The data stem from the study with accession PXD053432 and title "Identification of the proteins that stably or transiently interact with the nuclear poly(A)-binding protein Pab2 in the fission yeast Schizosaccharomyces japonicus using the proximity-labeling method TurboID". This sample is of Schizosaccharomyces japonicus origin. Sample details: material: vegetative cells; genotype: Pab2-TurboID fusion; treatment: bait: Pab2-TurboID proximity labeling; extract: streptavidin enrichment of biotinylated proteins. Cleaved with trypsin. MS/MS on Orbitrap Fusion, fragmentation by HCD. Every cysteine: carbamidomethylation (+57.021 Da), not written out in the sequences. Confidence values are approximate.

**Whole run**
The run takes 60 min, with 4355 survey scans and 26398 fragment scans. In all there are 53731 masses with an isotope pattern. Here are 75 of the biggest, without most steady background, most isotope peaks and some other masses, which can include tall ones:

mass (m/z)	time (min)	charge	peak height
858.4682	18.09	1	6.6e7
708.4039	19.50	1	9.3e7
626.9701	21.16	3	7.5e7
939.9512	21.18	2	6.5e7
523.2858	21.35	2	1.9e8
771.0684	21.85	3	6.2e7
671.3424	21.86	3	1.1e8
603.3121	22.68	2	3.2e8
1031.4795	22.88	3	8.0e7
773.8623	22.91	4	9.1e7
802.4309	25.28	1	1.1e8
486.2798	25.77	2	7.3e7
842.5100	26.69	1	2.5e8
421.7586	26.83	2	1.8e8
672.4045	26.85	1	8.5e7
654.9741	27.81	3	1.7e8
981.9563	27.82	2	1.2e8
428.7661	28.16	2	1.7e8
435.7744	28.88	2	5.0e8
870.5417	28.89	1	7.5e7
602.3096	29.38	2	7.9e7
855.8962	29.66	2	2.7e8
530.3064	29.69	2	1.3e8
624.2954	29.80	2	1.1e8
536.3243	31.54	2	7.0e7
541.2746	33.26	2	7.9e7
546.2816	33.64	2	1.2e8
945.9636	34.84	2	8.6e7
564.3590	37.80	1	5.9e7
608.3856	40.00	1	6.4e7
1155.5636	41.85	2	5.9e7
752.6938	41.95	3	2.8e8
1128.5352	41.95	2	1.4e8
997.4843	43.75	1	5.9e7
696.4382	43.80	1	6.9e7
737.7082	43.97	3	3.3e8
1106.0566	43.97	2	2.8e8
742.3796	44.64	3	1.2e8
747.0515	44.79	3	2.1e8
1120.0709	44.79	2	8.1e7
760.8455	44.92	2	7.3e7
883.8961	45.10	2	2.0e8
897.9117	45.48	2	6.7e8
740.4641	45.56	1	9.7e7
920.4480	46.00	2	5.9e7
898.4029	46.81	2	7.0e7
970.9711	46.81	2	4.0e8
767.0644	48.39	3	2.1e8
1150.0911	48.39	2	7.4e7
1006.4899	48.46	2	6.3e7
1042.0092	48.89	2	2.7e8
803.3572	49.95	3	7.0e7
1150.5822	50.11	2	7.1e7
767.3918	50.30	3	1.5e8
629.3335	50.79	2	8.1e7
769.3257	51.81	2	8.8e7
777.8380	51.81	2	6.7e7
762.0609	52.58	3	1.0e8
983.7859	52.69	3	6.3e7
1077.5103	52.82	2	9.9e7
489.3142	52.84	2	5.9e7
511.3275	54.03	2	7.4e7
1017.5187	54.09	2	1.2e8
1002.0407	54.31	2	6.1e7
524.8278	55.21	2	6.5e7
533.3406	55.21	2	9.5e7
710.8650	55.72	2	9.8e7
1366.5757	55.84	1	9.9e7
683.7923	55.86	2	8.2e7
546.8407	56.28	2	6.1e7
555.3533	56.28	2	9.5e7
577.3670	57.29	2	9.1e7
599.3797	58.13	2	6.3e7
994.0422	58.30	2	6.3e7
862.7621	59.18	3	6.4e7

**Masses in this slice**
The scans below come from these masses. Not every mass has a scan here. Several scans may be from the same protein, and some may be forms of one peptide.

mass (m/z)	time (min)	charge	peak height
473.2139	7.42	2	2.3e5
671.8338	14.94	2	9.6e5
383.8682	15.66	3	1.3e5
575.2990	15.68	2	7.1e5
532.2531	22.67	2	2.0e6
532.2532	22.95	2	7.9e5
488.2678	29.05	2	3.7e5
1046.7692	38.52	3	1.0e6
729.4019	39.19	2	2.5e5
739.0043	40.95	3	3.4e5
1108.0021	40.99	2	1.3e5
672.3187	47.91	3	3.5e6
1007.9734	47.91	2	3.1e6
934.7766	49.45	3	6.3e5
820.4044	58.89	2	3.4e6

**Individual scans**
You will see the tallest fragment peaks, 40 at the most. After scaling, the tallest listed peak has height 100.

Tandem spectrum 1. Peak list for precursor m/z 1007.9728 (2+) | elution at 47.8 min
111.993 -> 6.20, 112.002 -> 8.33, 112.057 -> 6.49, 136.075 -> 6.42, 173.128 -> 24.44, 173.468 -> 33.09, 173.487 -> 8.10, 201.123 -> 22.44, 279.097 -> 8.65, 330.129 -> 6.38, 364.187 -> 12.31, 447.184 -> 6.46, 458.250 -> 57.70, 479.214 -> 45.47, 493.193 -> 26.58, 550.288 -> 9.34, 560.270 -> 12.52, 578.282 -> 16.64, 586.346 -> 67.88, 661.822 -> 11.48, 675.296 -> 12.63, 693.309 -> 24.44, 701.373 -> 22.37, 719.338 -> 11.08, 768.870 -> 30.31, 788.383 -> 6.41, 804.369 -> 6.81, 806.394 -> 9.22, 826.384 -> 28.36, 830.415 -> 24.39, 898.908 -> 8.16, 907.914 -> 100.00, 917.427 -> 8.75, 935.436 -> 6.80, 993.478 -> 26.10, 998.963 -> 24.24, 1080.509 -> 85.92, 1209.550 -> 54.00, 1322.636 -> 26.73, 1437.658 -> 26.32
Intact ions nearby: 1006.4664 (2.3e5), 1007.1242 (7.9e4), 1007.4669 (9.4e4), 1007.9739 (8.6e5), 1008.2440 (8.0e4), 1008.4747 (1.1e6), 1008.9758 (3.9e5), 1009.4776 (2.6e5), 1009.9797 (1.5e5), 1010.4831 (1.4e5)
Ion assignments:
136.075 Y immonium
173.128 a2
201.123 b2
279.097 internal YD
330.129 internal DVD
364.187 b3
458.250 y3
479.214 b4
493.193 internal YDVD
550.288 a5
560.270 b5-H2O
578.282 b5
586.346 y4
661.822 y10(2+)
675.296 b6-H2O
693.309 b6
701.373 y5
719.338 y11(2+)
768.870 y12(2+)
788.383 b7-H2O
806.394 b7
826.384 y13(2+)
830.415 y6
898.908 y14-H2O(2+)
907.914 y14(2+)
917.427 b8-H2O
935.436 b8
993.478 y7
998.963 parent-H2O(2+)
1080.509 y8
1209.550 y9
1322.636 y10
1437.658 y11
First choice: SIYDVDLESYEDKPWR
Match confidence: 0.99
Runners-up: none found
From: mRNA cleavage and polyadenylation specificity factor complex subunit (iss1, B6JX34)

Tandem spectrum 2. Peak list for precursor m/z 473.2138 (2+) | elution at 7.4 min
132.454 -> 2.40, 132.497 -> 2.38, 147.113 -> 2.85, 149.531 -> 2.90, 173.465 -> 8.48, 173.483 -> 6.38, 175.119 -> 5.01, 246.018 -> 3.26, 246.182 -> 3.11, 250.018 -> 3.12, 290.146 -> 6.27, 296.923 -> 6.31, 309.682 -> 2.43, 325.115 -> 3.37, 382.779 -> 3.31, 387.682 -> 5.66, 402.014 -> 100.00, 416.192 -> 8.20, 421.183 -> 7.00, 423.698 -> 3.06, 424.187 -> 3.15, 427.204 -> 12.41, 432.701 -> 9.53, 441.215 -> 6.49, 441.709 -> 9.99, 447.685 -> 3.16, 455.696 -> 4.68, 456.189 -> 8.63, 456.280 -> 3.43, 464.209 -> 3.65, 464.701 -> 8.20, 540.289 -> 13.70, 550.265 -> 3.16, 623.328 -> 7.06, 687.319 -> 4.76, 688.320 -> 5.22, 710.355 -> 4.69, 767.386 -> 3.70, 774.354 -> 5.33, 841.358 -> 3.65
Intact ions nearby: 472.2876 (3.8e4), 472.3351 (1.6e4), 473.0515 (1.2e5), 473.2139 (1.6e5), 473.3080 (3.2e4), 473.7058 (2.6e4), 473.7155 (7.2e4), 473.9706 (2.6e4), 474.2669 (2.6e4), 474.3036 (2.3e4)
Ion assignments:
175.119 y1
290.146 y2
387.682 y6(2+)
416.192 y7(2+)
427.204 y3
441.215 parent-CH4SO(2+)
464.209 parent-H2O(2+)
464.701 parent-NH3(2+)
540.289 y4
623.328 y5-CH4SO
687.319 y5
710.355 y6-CH4SO
774.354 y6
First choice: NGSM(+15.99)LHDR
Match confidence: 0.99
Runners-up: none found
From: Poly(A) binding protein Pab2 (pab2, B6K794)

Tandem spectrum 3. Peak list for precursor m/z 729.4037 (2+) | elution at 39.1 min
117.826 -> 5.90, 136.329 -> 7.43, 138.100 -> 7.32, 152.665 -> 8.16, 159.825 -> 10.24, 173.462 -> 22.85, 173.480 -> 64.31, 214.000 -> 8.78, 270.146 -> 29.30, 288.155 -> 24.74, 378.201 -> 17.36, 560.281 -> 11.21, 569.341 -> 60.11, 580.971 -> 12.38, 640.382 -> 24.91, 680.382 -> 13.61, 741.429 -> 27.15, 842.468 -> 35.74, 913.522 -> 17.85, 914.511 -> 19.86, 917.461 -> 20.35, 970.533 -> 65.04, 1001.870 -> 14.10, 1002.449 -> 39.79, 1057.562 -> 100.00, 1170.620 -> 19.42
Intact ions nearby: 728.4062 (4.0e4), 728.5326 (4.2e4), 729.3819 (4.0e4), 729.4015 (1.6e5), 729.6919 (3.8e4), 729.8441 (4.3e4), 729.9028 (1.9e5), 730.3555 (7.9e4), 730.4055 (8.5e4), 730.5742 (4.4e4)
Ion assignments:
270.146 b3-H2O
288.155 b3
569.341 y5
640.382 y6
741.429 y7
842.468 y8
913.522 y9
970.533 y10
1057.562 y11
1170.620 b13
First choice: SSLLSGATTAPSPLR
Match confidence: 0.99
Runners-up: none found
From: RNA-binding protein Csx1 (csx1, B6K0L7)

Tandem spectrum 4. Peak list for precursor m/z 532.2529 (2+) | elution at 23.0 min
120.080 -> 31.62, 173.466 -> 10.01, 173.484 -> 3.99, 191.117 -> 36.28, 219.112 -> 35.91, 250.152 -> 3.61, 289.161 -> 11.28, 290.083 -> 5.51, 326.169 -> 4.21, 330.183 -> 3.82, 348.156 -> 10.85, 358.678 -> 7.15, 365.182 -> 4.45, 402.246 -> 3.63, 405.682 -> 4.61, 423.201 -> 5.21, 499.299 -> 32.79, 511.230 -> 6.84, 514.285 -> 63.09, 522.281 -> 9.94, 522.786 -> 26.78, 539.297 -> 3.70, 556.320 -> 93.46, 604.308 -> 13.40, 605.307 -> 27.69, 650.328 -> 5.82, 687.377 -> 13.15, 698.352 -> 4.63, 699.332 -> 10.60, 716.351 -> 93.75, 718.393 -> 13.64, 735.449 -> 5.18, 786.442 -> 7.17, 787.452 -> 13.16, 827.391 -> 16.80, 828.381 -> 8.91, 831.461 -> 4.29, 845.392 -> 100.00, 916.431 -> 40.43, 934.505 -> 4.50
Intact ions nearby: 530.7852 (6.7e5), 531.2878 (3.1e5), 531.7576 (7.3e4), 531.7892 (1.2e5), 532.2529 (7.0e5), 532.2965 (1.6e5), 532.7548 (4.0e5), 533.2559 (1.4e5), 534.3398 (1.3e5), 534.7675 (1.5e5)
Ion assignments:
120.080 F immonium
191.117 a2
219.112 b2
250.152 y4(2+)
289.161 y2
290.083 internal EC
348.156 b3
358.678 y6(2+)
402.246 y3
423.201 y7(2+)
499.299 y4
539.297 y5-NH3
556.320 y5
716.351 y6
845.392 y7
916.431 y8
First choice: FAECGPINR
Match confidence: 0.99
Runners-up: none found
From: Poly(A) binding protein Pab2 (pab2, B6K794)

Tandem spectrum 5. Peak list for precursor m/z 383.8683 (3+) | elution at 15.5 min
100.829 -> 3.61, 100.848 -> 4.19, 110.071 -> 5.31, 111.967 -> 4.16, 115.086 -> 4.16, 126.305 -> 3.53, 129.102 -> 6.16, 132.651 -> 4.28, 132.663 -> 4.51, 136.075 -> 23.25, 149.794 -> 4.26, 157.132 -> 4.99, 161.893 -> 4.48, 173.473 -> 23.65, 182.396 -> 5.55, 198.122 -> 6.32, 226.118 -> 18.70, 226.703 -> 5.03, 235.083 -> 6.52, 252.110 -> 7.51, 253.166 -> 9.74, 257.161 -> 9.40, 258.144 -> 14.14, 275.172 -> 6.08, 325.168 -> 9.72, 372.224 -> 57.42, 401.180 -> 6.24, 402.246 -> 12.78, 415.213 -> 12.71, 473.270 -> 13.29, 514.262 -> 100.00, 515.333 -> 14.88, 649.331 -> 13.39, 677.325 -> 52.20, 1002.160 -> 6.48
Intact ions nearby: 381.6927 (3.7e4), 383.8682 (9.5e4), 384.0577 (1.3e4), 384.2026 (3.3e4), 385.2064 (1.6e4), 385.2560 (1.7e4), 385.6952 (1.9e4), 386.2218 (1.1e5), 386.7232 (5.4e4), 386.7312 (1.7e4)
Ion assignments:
129.102 y1-H2O
136.075 Y immonium
198.122 internal PQ-CO
226.118 internal PQ
253.166 b2-NH3
257.161 y2-H2O
258.144 y2-NH3
275.172 y2
372.224 y3
401.180 internal RED
473.270 y4
514.262 b4
649.331 a5
677.325 b5
First choice: IREDYTPQK
Match confidence: 0.99
Runners-up: none found
From: mRNA cleavage and polyadenylation specificity factor complex subunit (iss1, B6JX34)

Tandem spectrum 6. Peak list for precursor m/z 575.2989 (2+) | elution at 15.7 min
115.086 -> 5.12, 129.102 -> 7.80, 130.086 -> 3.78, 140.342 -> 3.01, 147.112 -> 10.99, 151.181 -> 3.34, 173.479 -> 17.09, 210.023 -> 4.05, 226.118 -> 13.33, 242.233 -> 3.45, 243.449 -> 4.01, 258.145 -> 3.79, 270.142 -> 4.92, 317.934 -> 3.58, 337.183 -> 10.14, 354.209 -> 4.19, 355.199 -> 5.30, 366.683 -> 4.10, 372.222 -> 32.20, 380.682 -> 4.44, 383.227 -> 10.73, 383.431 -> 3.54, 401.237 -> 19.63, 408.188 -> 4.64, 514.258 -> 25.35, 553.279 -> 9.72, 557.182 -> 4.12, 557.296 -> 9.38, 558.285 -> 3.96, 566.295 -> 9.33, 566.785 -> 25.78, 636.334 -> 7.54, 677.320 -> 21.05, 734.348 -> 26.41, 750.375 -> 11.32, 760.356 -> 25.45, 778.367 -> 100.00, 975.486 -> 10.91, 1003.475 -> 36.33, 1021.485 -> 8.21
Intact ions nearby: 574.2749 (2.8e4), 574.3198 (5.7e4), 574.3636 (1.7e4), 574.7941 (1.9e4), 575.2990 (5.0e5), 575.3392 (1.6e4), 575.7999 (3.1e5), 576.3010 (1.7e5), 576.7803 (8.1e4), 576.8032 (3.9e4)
The same neutral mass as scan 5, at another charge and at about the same time. Recurring here: scan 5's b4, b5 and y3.
Ion assignments:
129.102 y1-H2O
130.086 y1-NH3
147.112 y1
226.118 internal PQ
258.145 y2-NH3
354.209 y3-H2O
355.199 y3-NH3
372.222 y3
380.682 b6-H2O(2+)
514.258 b4
566.785 parent-NH3(2+)
636.334 y5
677.320 b5
750.375 a6
760.356 b6-H2O
778.367 b6
975.486 a8
1003.475 b8
First choice: IREDYTPQK
Match confidence: 0.95
Runners-up: none found
From: mRNA cleavage and polyadenylation specificity factor complex subunit (iss1, B6JX34)

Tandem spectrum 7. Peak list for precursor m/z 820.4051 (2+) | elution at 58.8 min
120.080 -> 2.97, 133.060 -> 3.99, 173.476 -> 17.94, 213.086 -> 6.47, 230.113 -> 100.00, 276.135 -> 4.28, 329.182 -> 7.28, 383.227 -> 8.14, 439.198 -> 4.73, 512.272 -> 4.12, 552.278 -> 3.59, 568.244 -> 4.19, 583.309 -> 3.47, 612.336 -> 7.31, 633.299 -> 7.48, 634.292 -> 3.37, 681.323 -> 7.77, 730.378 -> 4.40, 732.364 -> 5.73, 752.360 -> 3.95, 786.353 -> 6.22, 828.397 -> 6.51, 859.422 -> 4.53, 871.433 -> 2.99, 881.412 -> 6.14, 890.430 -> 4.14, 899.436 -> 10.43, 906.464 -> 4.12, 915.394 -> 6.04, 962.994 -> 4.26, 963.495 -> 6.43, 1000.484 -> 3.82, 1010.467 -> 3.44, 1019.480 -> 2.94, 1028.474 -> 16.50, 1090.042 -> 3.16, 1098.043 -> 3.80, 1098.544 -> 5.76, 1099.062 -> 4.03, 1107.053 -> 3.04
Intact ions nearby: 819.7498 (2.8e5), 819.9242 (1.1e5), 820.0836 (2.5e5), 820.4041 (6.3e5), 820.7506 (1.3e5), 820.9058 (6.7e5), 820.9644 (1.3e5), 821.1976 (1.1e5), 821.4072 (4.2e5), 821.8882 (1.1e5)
Ion assignments:
120.080 F immonium
133.060 y1
213.086 y2-NH3
230.113 y2
276.135 b3
329.182 y3
383.227 internal PSVV
439.198 b4
552.278 b5
612.336 y6
681.323 b6
828.397 b7
871.433 a8
881.412 b8-H2O
899.436 b8
1000.484 a9
1010.467 b9-H2O
1028.474 b9
First choice: GFAYIEFAEPSVVPN
Match confidence: 0.99
Runners-up: none found
From: Poly(A) binding protein Pab2 (pab2, B6K794)

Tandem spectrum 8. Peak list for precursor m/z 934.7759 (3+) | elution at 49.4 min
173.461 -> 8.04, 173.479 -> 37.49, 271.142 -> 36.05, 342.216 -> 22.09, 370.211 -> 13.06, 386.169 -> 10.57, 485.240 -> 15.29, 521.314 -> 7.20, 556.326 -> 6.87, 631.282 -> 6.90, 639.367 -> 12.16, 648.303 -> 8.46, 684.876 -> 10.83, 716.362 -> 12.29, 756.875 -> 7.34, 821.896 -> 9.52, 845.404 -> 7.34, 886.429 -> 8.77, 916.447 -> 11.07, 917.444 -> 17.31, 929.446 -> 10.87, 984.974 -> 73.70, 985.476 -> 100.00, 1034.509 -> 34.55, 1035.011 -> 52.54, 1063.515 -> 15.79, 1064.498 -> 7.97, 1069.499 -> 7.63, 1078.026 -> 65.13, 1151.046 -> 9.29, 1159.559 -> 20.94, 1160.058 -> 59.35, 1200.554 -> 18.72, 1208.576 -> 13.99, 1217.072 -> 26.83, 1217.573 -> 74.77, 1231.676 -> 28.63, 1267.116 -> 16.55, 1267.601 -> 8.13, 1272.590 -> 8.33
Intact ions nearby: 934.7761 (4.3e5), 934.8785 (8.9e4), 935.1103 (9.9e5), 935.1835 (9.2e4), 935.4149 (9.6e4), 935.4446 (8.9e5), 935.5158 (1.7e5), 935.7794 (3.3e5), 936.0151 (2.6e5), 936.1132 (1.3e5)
Compared with scan 4, the neutral mass is about 1738.81 Da heavier. The peaks in common include that scan's y5, y6, y7 and y8.
Ion assignments:
271.142 b3
342.216 a4
370.211 b4
386.169 internal GNVD
485.240 b5
556.326 y5
631.282 b6-NH3
648.303 b6
716.362 y6
756.875 y13(2+)
845.404 y7
916.447 y8
917.444 b9-H2O
984.974 y17(2+)
985.476 y17(2+) isotope
1034.509 y18(2+)
1035.011 y18(2+) isotope
1063.515 y9
1078.026 y19(2+)
1151.046 y20-NH3(2+)
1159.559 y20(2+)
1217.072 y21(2+)
1217.573 y21(2+) isotope
1272.590 b12-H2O
First choice: VGNVDYSVTPEELQAHFAECGPINR
Match confidence: 0.99
Runners-up: none found
From: Poly(A) binding protein Pab2 (pab2, B6K794)

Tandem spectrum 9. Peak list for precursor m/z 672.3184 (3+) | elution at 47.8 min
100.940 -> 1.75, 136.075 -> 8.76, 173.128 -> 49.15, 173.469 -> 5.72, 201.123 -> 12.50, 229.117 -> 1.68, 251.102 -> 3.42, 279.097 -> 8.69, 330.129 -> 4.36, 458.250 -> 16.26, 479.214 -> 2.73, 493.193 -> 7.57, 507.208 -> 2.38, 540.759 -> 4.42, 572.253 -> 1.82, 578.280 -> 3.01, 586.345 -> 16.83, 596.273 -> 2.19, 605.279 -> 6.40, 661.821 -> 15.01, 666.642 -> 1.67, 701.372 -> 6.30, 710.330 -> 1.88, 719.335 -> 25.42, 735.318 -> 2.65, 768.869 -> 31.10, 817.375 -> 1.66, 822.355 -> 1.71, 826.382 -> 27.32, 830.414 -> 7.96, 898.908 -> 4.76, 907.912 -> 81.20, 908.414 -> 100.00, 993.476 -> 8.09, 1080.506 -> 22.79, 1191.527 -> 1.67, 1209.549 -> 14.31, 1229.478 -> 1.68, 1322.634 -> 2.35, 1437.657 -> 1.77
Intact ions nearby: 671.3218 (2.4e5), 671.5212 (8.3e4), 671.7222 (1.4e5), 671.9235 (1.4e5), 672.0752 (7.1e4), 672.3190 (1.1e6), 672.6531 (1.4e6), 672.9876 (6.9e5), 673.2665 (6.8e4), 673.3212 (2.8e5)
The same neutral mass as scan 1, in a different charge state and at about the same time. Shared peaks include scan 1's y9, y10, y10(2+), y11, y11(2+), y12(2+), y13(2+) and y14(2+).
Ion assignments:
136.075 Y immonium
173.128 a2
201.123 b2
229.117 internal DL
251.102 internal SY
279.097 internal YD
330.129 internal DVD
458.250 y3
479.214 b4
493.193 internal YDVD
540.759 y8(2+)
578.280 b5
586.345 y4
596.273 y9-H2O(2+)
605.279 y9(2+)
661.821 y10(2+)
666.642 parent-NH3(3+)
701.372 y5
710.330 y11-H2O(2+)
719.335 y11(2+)
768.869 y12(2+)
817.375 y13-H2O(2+)
826.382 y13(2+)
830.414 y6
898.908 y14-H2O(2+)
907.912 y14(2+)
908.414 y14(2+) isotope
993.476 y7
1080.506 y8
1209.549 y9
1322.634 y10
1437.657 y11
First choice: SIYDVDLESYEDKPWR
Match confidence: 0.99
Runners-up: none found
From: mRNA cleavage and polyadenylation specificity factor complex subunit (iss1, B6JX34)

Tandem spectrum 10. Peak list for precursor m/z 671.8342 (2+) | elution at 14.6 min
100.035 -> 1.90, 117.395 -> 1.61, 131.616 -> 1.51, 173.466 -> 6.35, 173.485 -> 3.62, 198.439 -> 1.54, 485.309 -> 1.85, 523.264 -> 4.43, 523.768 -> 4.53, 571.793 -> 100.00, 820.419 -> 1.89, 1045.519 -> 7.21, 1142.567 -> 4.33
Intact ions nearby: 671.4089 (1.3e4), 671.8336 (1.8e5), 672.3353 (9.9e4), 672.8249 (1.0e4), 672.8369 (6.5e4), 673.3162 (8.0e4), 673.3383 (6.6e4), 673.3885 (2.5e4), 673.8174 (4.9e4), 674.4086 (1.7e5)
Ion assignments:
523.264 y12(2+)
523.768 y12(2+) isotope
571.793 y13(2+)
820.419 y9
1045.519 y12
1142.567 y13
First choice: AEPPGASSAGASNVK
Match confidence: 0.60
Runners-up: none found
From: mRNA cleavage and polyadenylation specificity factor complex subunit (iss1, B6JX34), if the peptide is right

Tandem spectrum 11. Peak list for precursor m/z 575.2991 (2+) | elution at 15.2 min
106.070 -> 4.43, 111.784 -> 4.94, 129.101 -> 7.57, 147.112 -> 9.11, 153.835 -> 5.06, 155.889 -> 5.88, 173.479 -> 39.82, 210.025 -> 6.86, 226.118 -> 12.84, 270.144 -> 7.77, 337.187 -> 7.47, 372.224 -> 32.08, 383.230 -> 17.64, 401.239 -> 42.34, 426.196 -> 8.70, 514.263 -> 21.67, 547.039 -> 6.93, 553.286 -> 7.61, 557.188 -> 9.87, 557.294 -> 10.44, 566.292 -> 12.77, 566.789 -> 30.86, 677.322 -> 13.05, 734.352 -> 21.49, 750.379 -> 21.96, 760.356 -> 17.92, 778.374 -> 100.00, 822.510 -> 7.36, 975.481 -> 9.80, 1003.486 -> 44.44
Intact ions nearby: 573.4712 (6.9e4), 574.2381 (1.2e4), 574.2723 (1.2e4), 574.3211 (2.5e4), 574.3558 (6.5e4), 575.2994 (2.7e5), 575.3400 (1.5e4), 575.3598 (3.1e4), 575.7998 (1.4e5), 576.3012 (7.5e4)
Same precursor as scan 6. Shared peaks include that scan's b4, b5, b6, b8, y1 and y3.
Ion assignments:
129.101 y1-H2O
147.112 y1
226.118 internal PQ
372.224 y3
514.263 b4
566.292 parent-H2O(2+)
566.789 parent-NH3(2+)
677.322 b5
750.379 a6
760.356 b6-H2O
778.374 b6
1003.486 b8
First choice: IREDYTPQK
Match confidence: 0.95
Runners-up: none found
From: mRNA cleavage and polyadenylation specificity factor complex subunit (iss1, B6JX34)

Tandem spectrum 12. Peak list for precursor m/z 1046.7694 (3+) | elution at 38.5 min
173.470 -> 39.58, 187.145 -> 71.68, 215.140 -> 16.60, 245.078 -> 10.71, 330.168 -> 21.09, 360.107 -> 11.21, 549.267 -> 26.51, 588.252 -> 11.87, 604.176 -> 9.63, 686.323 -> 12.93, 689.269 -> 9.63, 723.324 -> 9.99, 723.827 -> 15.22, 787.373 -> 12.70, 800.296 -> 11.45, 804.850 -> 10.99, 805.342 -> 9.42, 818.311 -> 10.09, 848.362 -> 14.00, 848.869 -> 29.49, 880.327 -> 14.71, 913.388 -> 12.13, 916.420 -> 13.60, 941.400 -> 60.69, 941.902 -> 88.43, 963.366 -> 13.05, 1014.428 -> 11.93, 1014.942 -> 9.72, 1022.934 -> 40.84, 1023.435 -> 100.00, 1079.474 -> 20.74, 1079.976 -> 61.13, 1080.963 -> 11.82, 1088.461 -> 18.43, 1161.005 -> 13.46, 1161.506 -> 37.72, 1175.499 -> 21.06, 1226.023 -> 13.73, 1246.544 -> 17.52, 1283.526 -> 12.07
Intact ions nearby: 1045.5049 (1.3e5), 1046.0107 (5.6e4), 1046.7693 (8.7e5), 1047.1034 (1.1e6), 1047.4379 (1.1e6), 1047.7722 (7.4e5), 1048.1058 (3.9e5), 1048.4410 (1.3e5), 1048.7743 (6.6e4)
Ion assignments:
187.145 a2
215.140 b2
245.078 internal DE
330.168 b3
360.107 internal DED
549.267 y5
588.252 y11(2+)
686.323 y6
689.269 b6
723.324 y14(2+)
723.827 y14(2+) isotope
787.373 y7
800.296 b7-H2O
804.850 y15(2+)
818.311 b7
848.362 y16(2+)
916.420 y8
941.400 y18(2+)
941.902 y18(2+) isotope
963.366 b8-H2O
1014.428 y9-NH3
1022.934 y19(2+)
1079.474 y20(2+)
1088.461 y10
1161.005 y21(2+)
1175.499 y11
1246.544 y12
First choice: TIDEDDEYLYGESYAQASGDETHGESTR
Match confidence: 0.99
Runners-up: none found
From: mRNA cleavage and polyadenylation specificity factor complex subunit (iss1, B6JX34)

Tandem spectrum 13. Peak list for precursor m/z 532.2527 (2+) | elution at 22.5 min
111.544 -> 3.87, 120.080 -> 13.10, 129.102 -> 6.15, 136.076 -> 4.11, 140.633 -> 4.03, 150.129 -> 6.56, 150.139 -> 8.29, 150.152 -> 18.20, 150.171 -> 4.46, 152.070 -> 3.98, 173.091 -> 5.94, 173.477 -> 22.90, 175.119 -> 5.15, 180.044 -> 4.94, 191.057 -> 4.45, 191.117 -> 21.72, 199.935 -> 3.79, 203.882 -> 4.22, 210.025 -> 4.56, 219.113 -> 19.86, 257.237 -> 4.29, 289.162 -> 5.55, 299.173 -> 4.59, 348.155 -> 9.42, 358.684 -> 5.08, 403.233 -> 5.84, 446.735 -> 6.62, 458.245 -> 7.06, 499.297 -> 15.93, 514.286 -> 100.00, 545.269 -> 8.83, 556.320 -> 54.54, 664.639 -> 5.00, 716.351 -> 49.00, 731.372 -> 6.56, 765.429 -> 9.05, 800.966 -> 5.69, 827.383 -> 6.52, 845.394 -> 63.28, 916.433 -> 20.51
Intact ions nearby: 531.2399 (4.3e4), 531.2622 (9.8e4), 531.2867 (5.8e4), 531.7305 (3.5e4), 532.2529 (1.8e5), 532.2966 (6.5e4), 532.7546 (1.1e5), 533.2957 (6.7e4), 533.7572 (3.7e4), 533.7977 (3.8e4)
The same precursor as scan 4. Recurring here: scan 4's b2, b3, y2, y4, y5, y6, y7 and y8.
Ion assignments:
120.080 F immonium
175.119 y1
191.117 a2
219.113 b2
289.162 y2
348.155 b3
499.297 y4
556.320 y5
716.351 y6
827.383 y7-H2O
845.394 y7
916.433 y8
First choice: FAECGPINR
Match confidence: 0.99
Runners-up: none found
From: Poly(A) binding protein Pab2 (pab2, B6K794)

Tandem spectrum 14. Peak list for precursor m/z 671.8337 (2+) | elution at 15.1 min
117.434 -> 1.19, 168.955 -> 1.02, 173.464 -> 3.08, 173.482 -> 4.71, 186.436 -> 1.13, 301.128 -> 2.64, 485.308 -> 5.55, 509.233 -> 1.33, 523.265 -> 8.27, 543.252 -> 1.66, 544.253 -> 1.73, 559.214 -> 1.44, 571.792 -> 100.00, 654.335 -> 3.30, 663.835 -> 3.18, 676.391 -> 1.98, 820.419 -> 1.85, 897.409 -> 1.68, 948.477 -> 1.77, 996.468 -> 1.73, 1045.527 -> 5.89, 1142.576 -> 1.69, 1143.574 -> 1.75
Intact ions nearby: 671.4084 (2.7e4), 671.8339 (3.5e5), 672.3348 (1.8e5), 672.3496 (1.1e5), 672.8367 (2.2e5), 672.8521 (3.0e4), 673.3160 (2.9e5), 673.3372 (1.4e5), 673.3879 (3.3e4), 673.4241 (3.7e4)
Ion assignments:
523.265 y12(2+)
571.792 y13(2+)
820.419 y9
948.477 y11
1045.527 y12
1142.576 y13
1143.574 y13 isotope
First choice: AEPPGASSAGASNVK
Match confidence: 0.90
Runners-up: none found
From: mRNA cleavage and polyadenylation specificity factor complex subunit (iss1, B6JX34)

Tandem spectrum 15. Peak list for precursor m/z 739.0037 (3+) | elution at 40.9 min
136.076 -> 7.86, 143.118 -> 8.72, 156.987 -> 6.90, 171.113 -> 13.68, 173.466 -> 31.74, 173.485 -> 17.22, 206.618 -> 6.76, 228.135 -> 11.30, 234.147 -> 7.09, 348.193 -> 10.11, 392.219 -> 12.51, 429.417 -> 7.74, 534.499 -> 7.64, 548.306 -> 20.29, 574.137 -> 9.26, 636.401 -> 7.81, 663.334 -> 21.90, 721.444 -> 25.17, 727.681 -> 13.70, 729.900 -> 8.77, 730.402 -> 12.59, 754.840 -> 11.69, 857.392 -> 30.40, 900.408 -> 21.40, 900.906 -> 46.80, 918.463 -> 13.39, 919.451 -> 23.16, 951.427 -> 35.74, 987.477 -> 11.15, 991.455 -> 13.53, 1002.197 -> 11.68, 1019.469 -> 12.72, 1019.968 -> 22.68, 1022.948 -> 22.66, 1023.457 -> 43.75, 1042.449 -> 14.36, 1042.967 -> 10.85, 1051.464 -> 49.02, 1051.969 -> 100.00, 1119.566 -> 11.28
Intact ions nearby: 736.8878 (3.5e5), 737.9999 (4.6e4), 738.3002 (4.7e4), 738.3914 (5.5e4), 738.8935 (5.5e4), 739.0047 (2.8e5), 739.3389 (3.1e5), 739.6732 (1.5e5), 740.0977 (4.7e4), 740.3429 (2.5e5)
Ion assignments:
143.118 a2
171.113 b2
228.135 b3
234.147 y2
392.219 y4
548.306 y6
663.334 y7
754.840 y14(2+)
900.408 y17(2+)
1019.469 y21-CH4SO(2+)
1019.968 y21-CH4SO(2+) isotope
1022.948 y20(2+)
1023.457 y20(2+) isotope
1042.449 y21-H2O(2+)
1051.464 y21(2+)
1051.969 y21(2+) isotope
First choice: LGGSTSGFHFGEDM(+15.99)LDGVSASK
Match confidence: 0.90
Runners-up: none found
From: RNA-binding protein Csx1 (csx1, B6K0L7)

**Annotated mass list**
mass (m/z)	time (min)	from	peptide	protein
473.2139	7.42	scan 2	NGSM(+15.99)LHDR	pab2
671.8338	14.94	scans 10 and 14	AEPPGASSAGASNVK	iss1
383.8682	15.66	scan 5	IREDYTPQK	iss1
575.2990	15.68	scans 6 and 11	IREDYTPQK	iss1
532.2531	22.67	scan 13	FAECGPINR	pab2
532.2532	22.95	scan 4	FAECGPINR	pab2
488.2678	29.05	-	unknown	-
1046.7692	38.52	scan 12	TIDEDDEYLYGESYAQASGDETHGESTR	iss1
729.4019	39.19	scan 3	SSLLSGATTAPSPLR	csx1
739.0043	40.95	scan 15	LGGSTSGFHFGEDM(+15.99)LDGVSASK	csx1
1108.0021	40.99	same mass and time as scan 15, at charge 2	LGGSTSGFHFGEDM(+15.99)LDGVSASK	csx1
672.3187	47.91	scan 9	SIYDVDLESYEDKPWR	iss1
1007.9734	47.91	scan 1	SIYDVDLESYEDKPWR	iss1
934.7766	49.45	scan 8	VGNVDYSVTPEELQAHFAECGPINR	pab2
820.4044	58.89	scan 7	GFAYIEFAEPSVVPN	pab2

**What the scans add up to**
- Scans 1, 5, 6, 9, 11, 12 and 14: 4 peptides of mRNA cleavage and polyadenylation specificity factor complex subunit (iss1, B6JX34). These scans cover residues 9-36, 68-82, 124-139 and 168-176 of its 326 residues. Scan 10 may belong here too.
- Scans 2, 4, 7, 8 and 13: 4 peptides of Poly(A) binding protein Pab2 (pab2, B6K794). These scans cover residues 62-86, 100-114 and 119-126 of its 174 residues.
- Scans 3 and 15: 2 peptides of RNA-binding protein Csx1 (csx1, B6K0L7). These scans cover residues 559-595 of its 680 residues.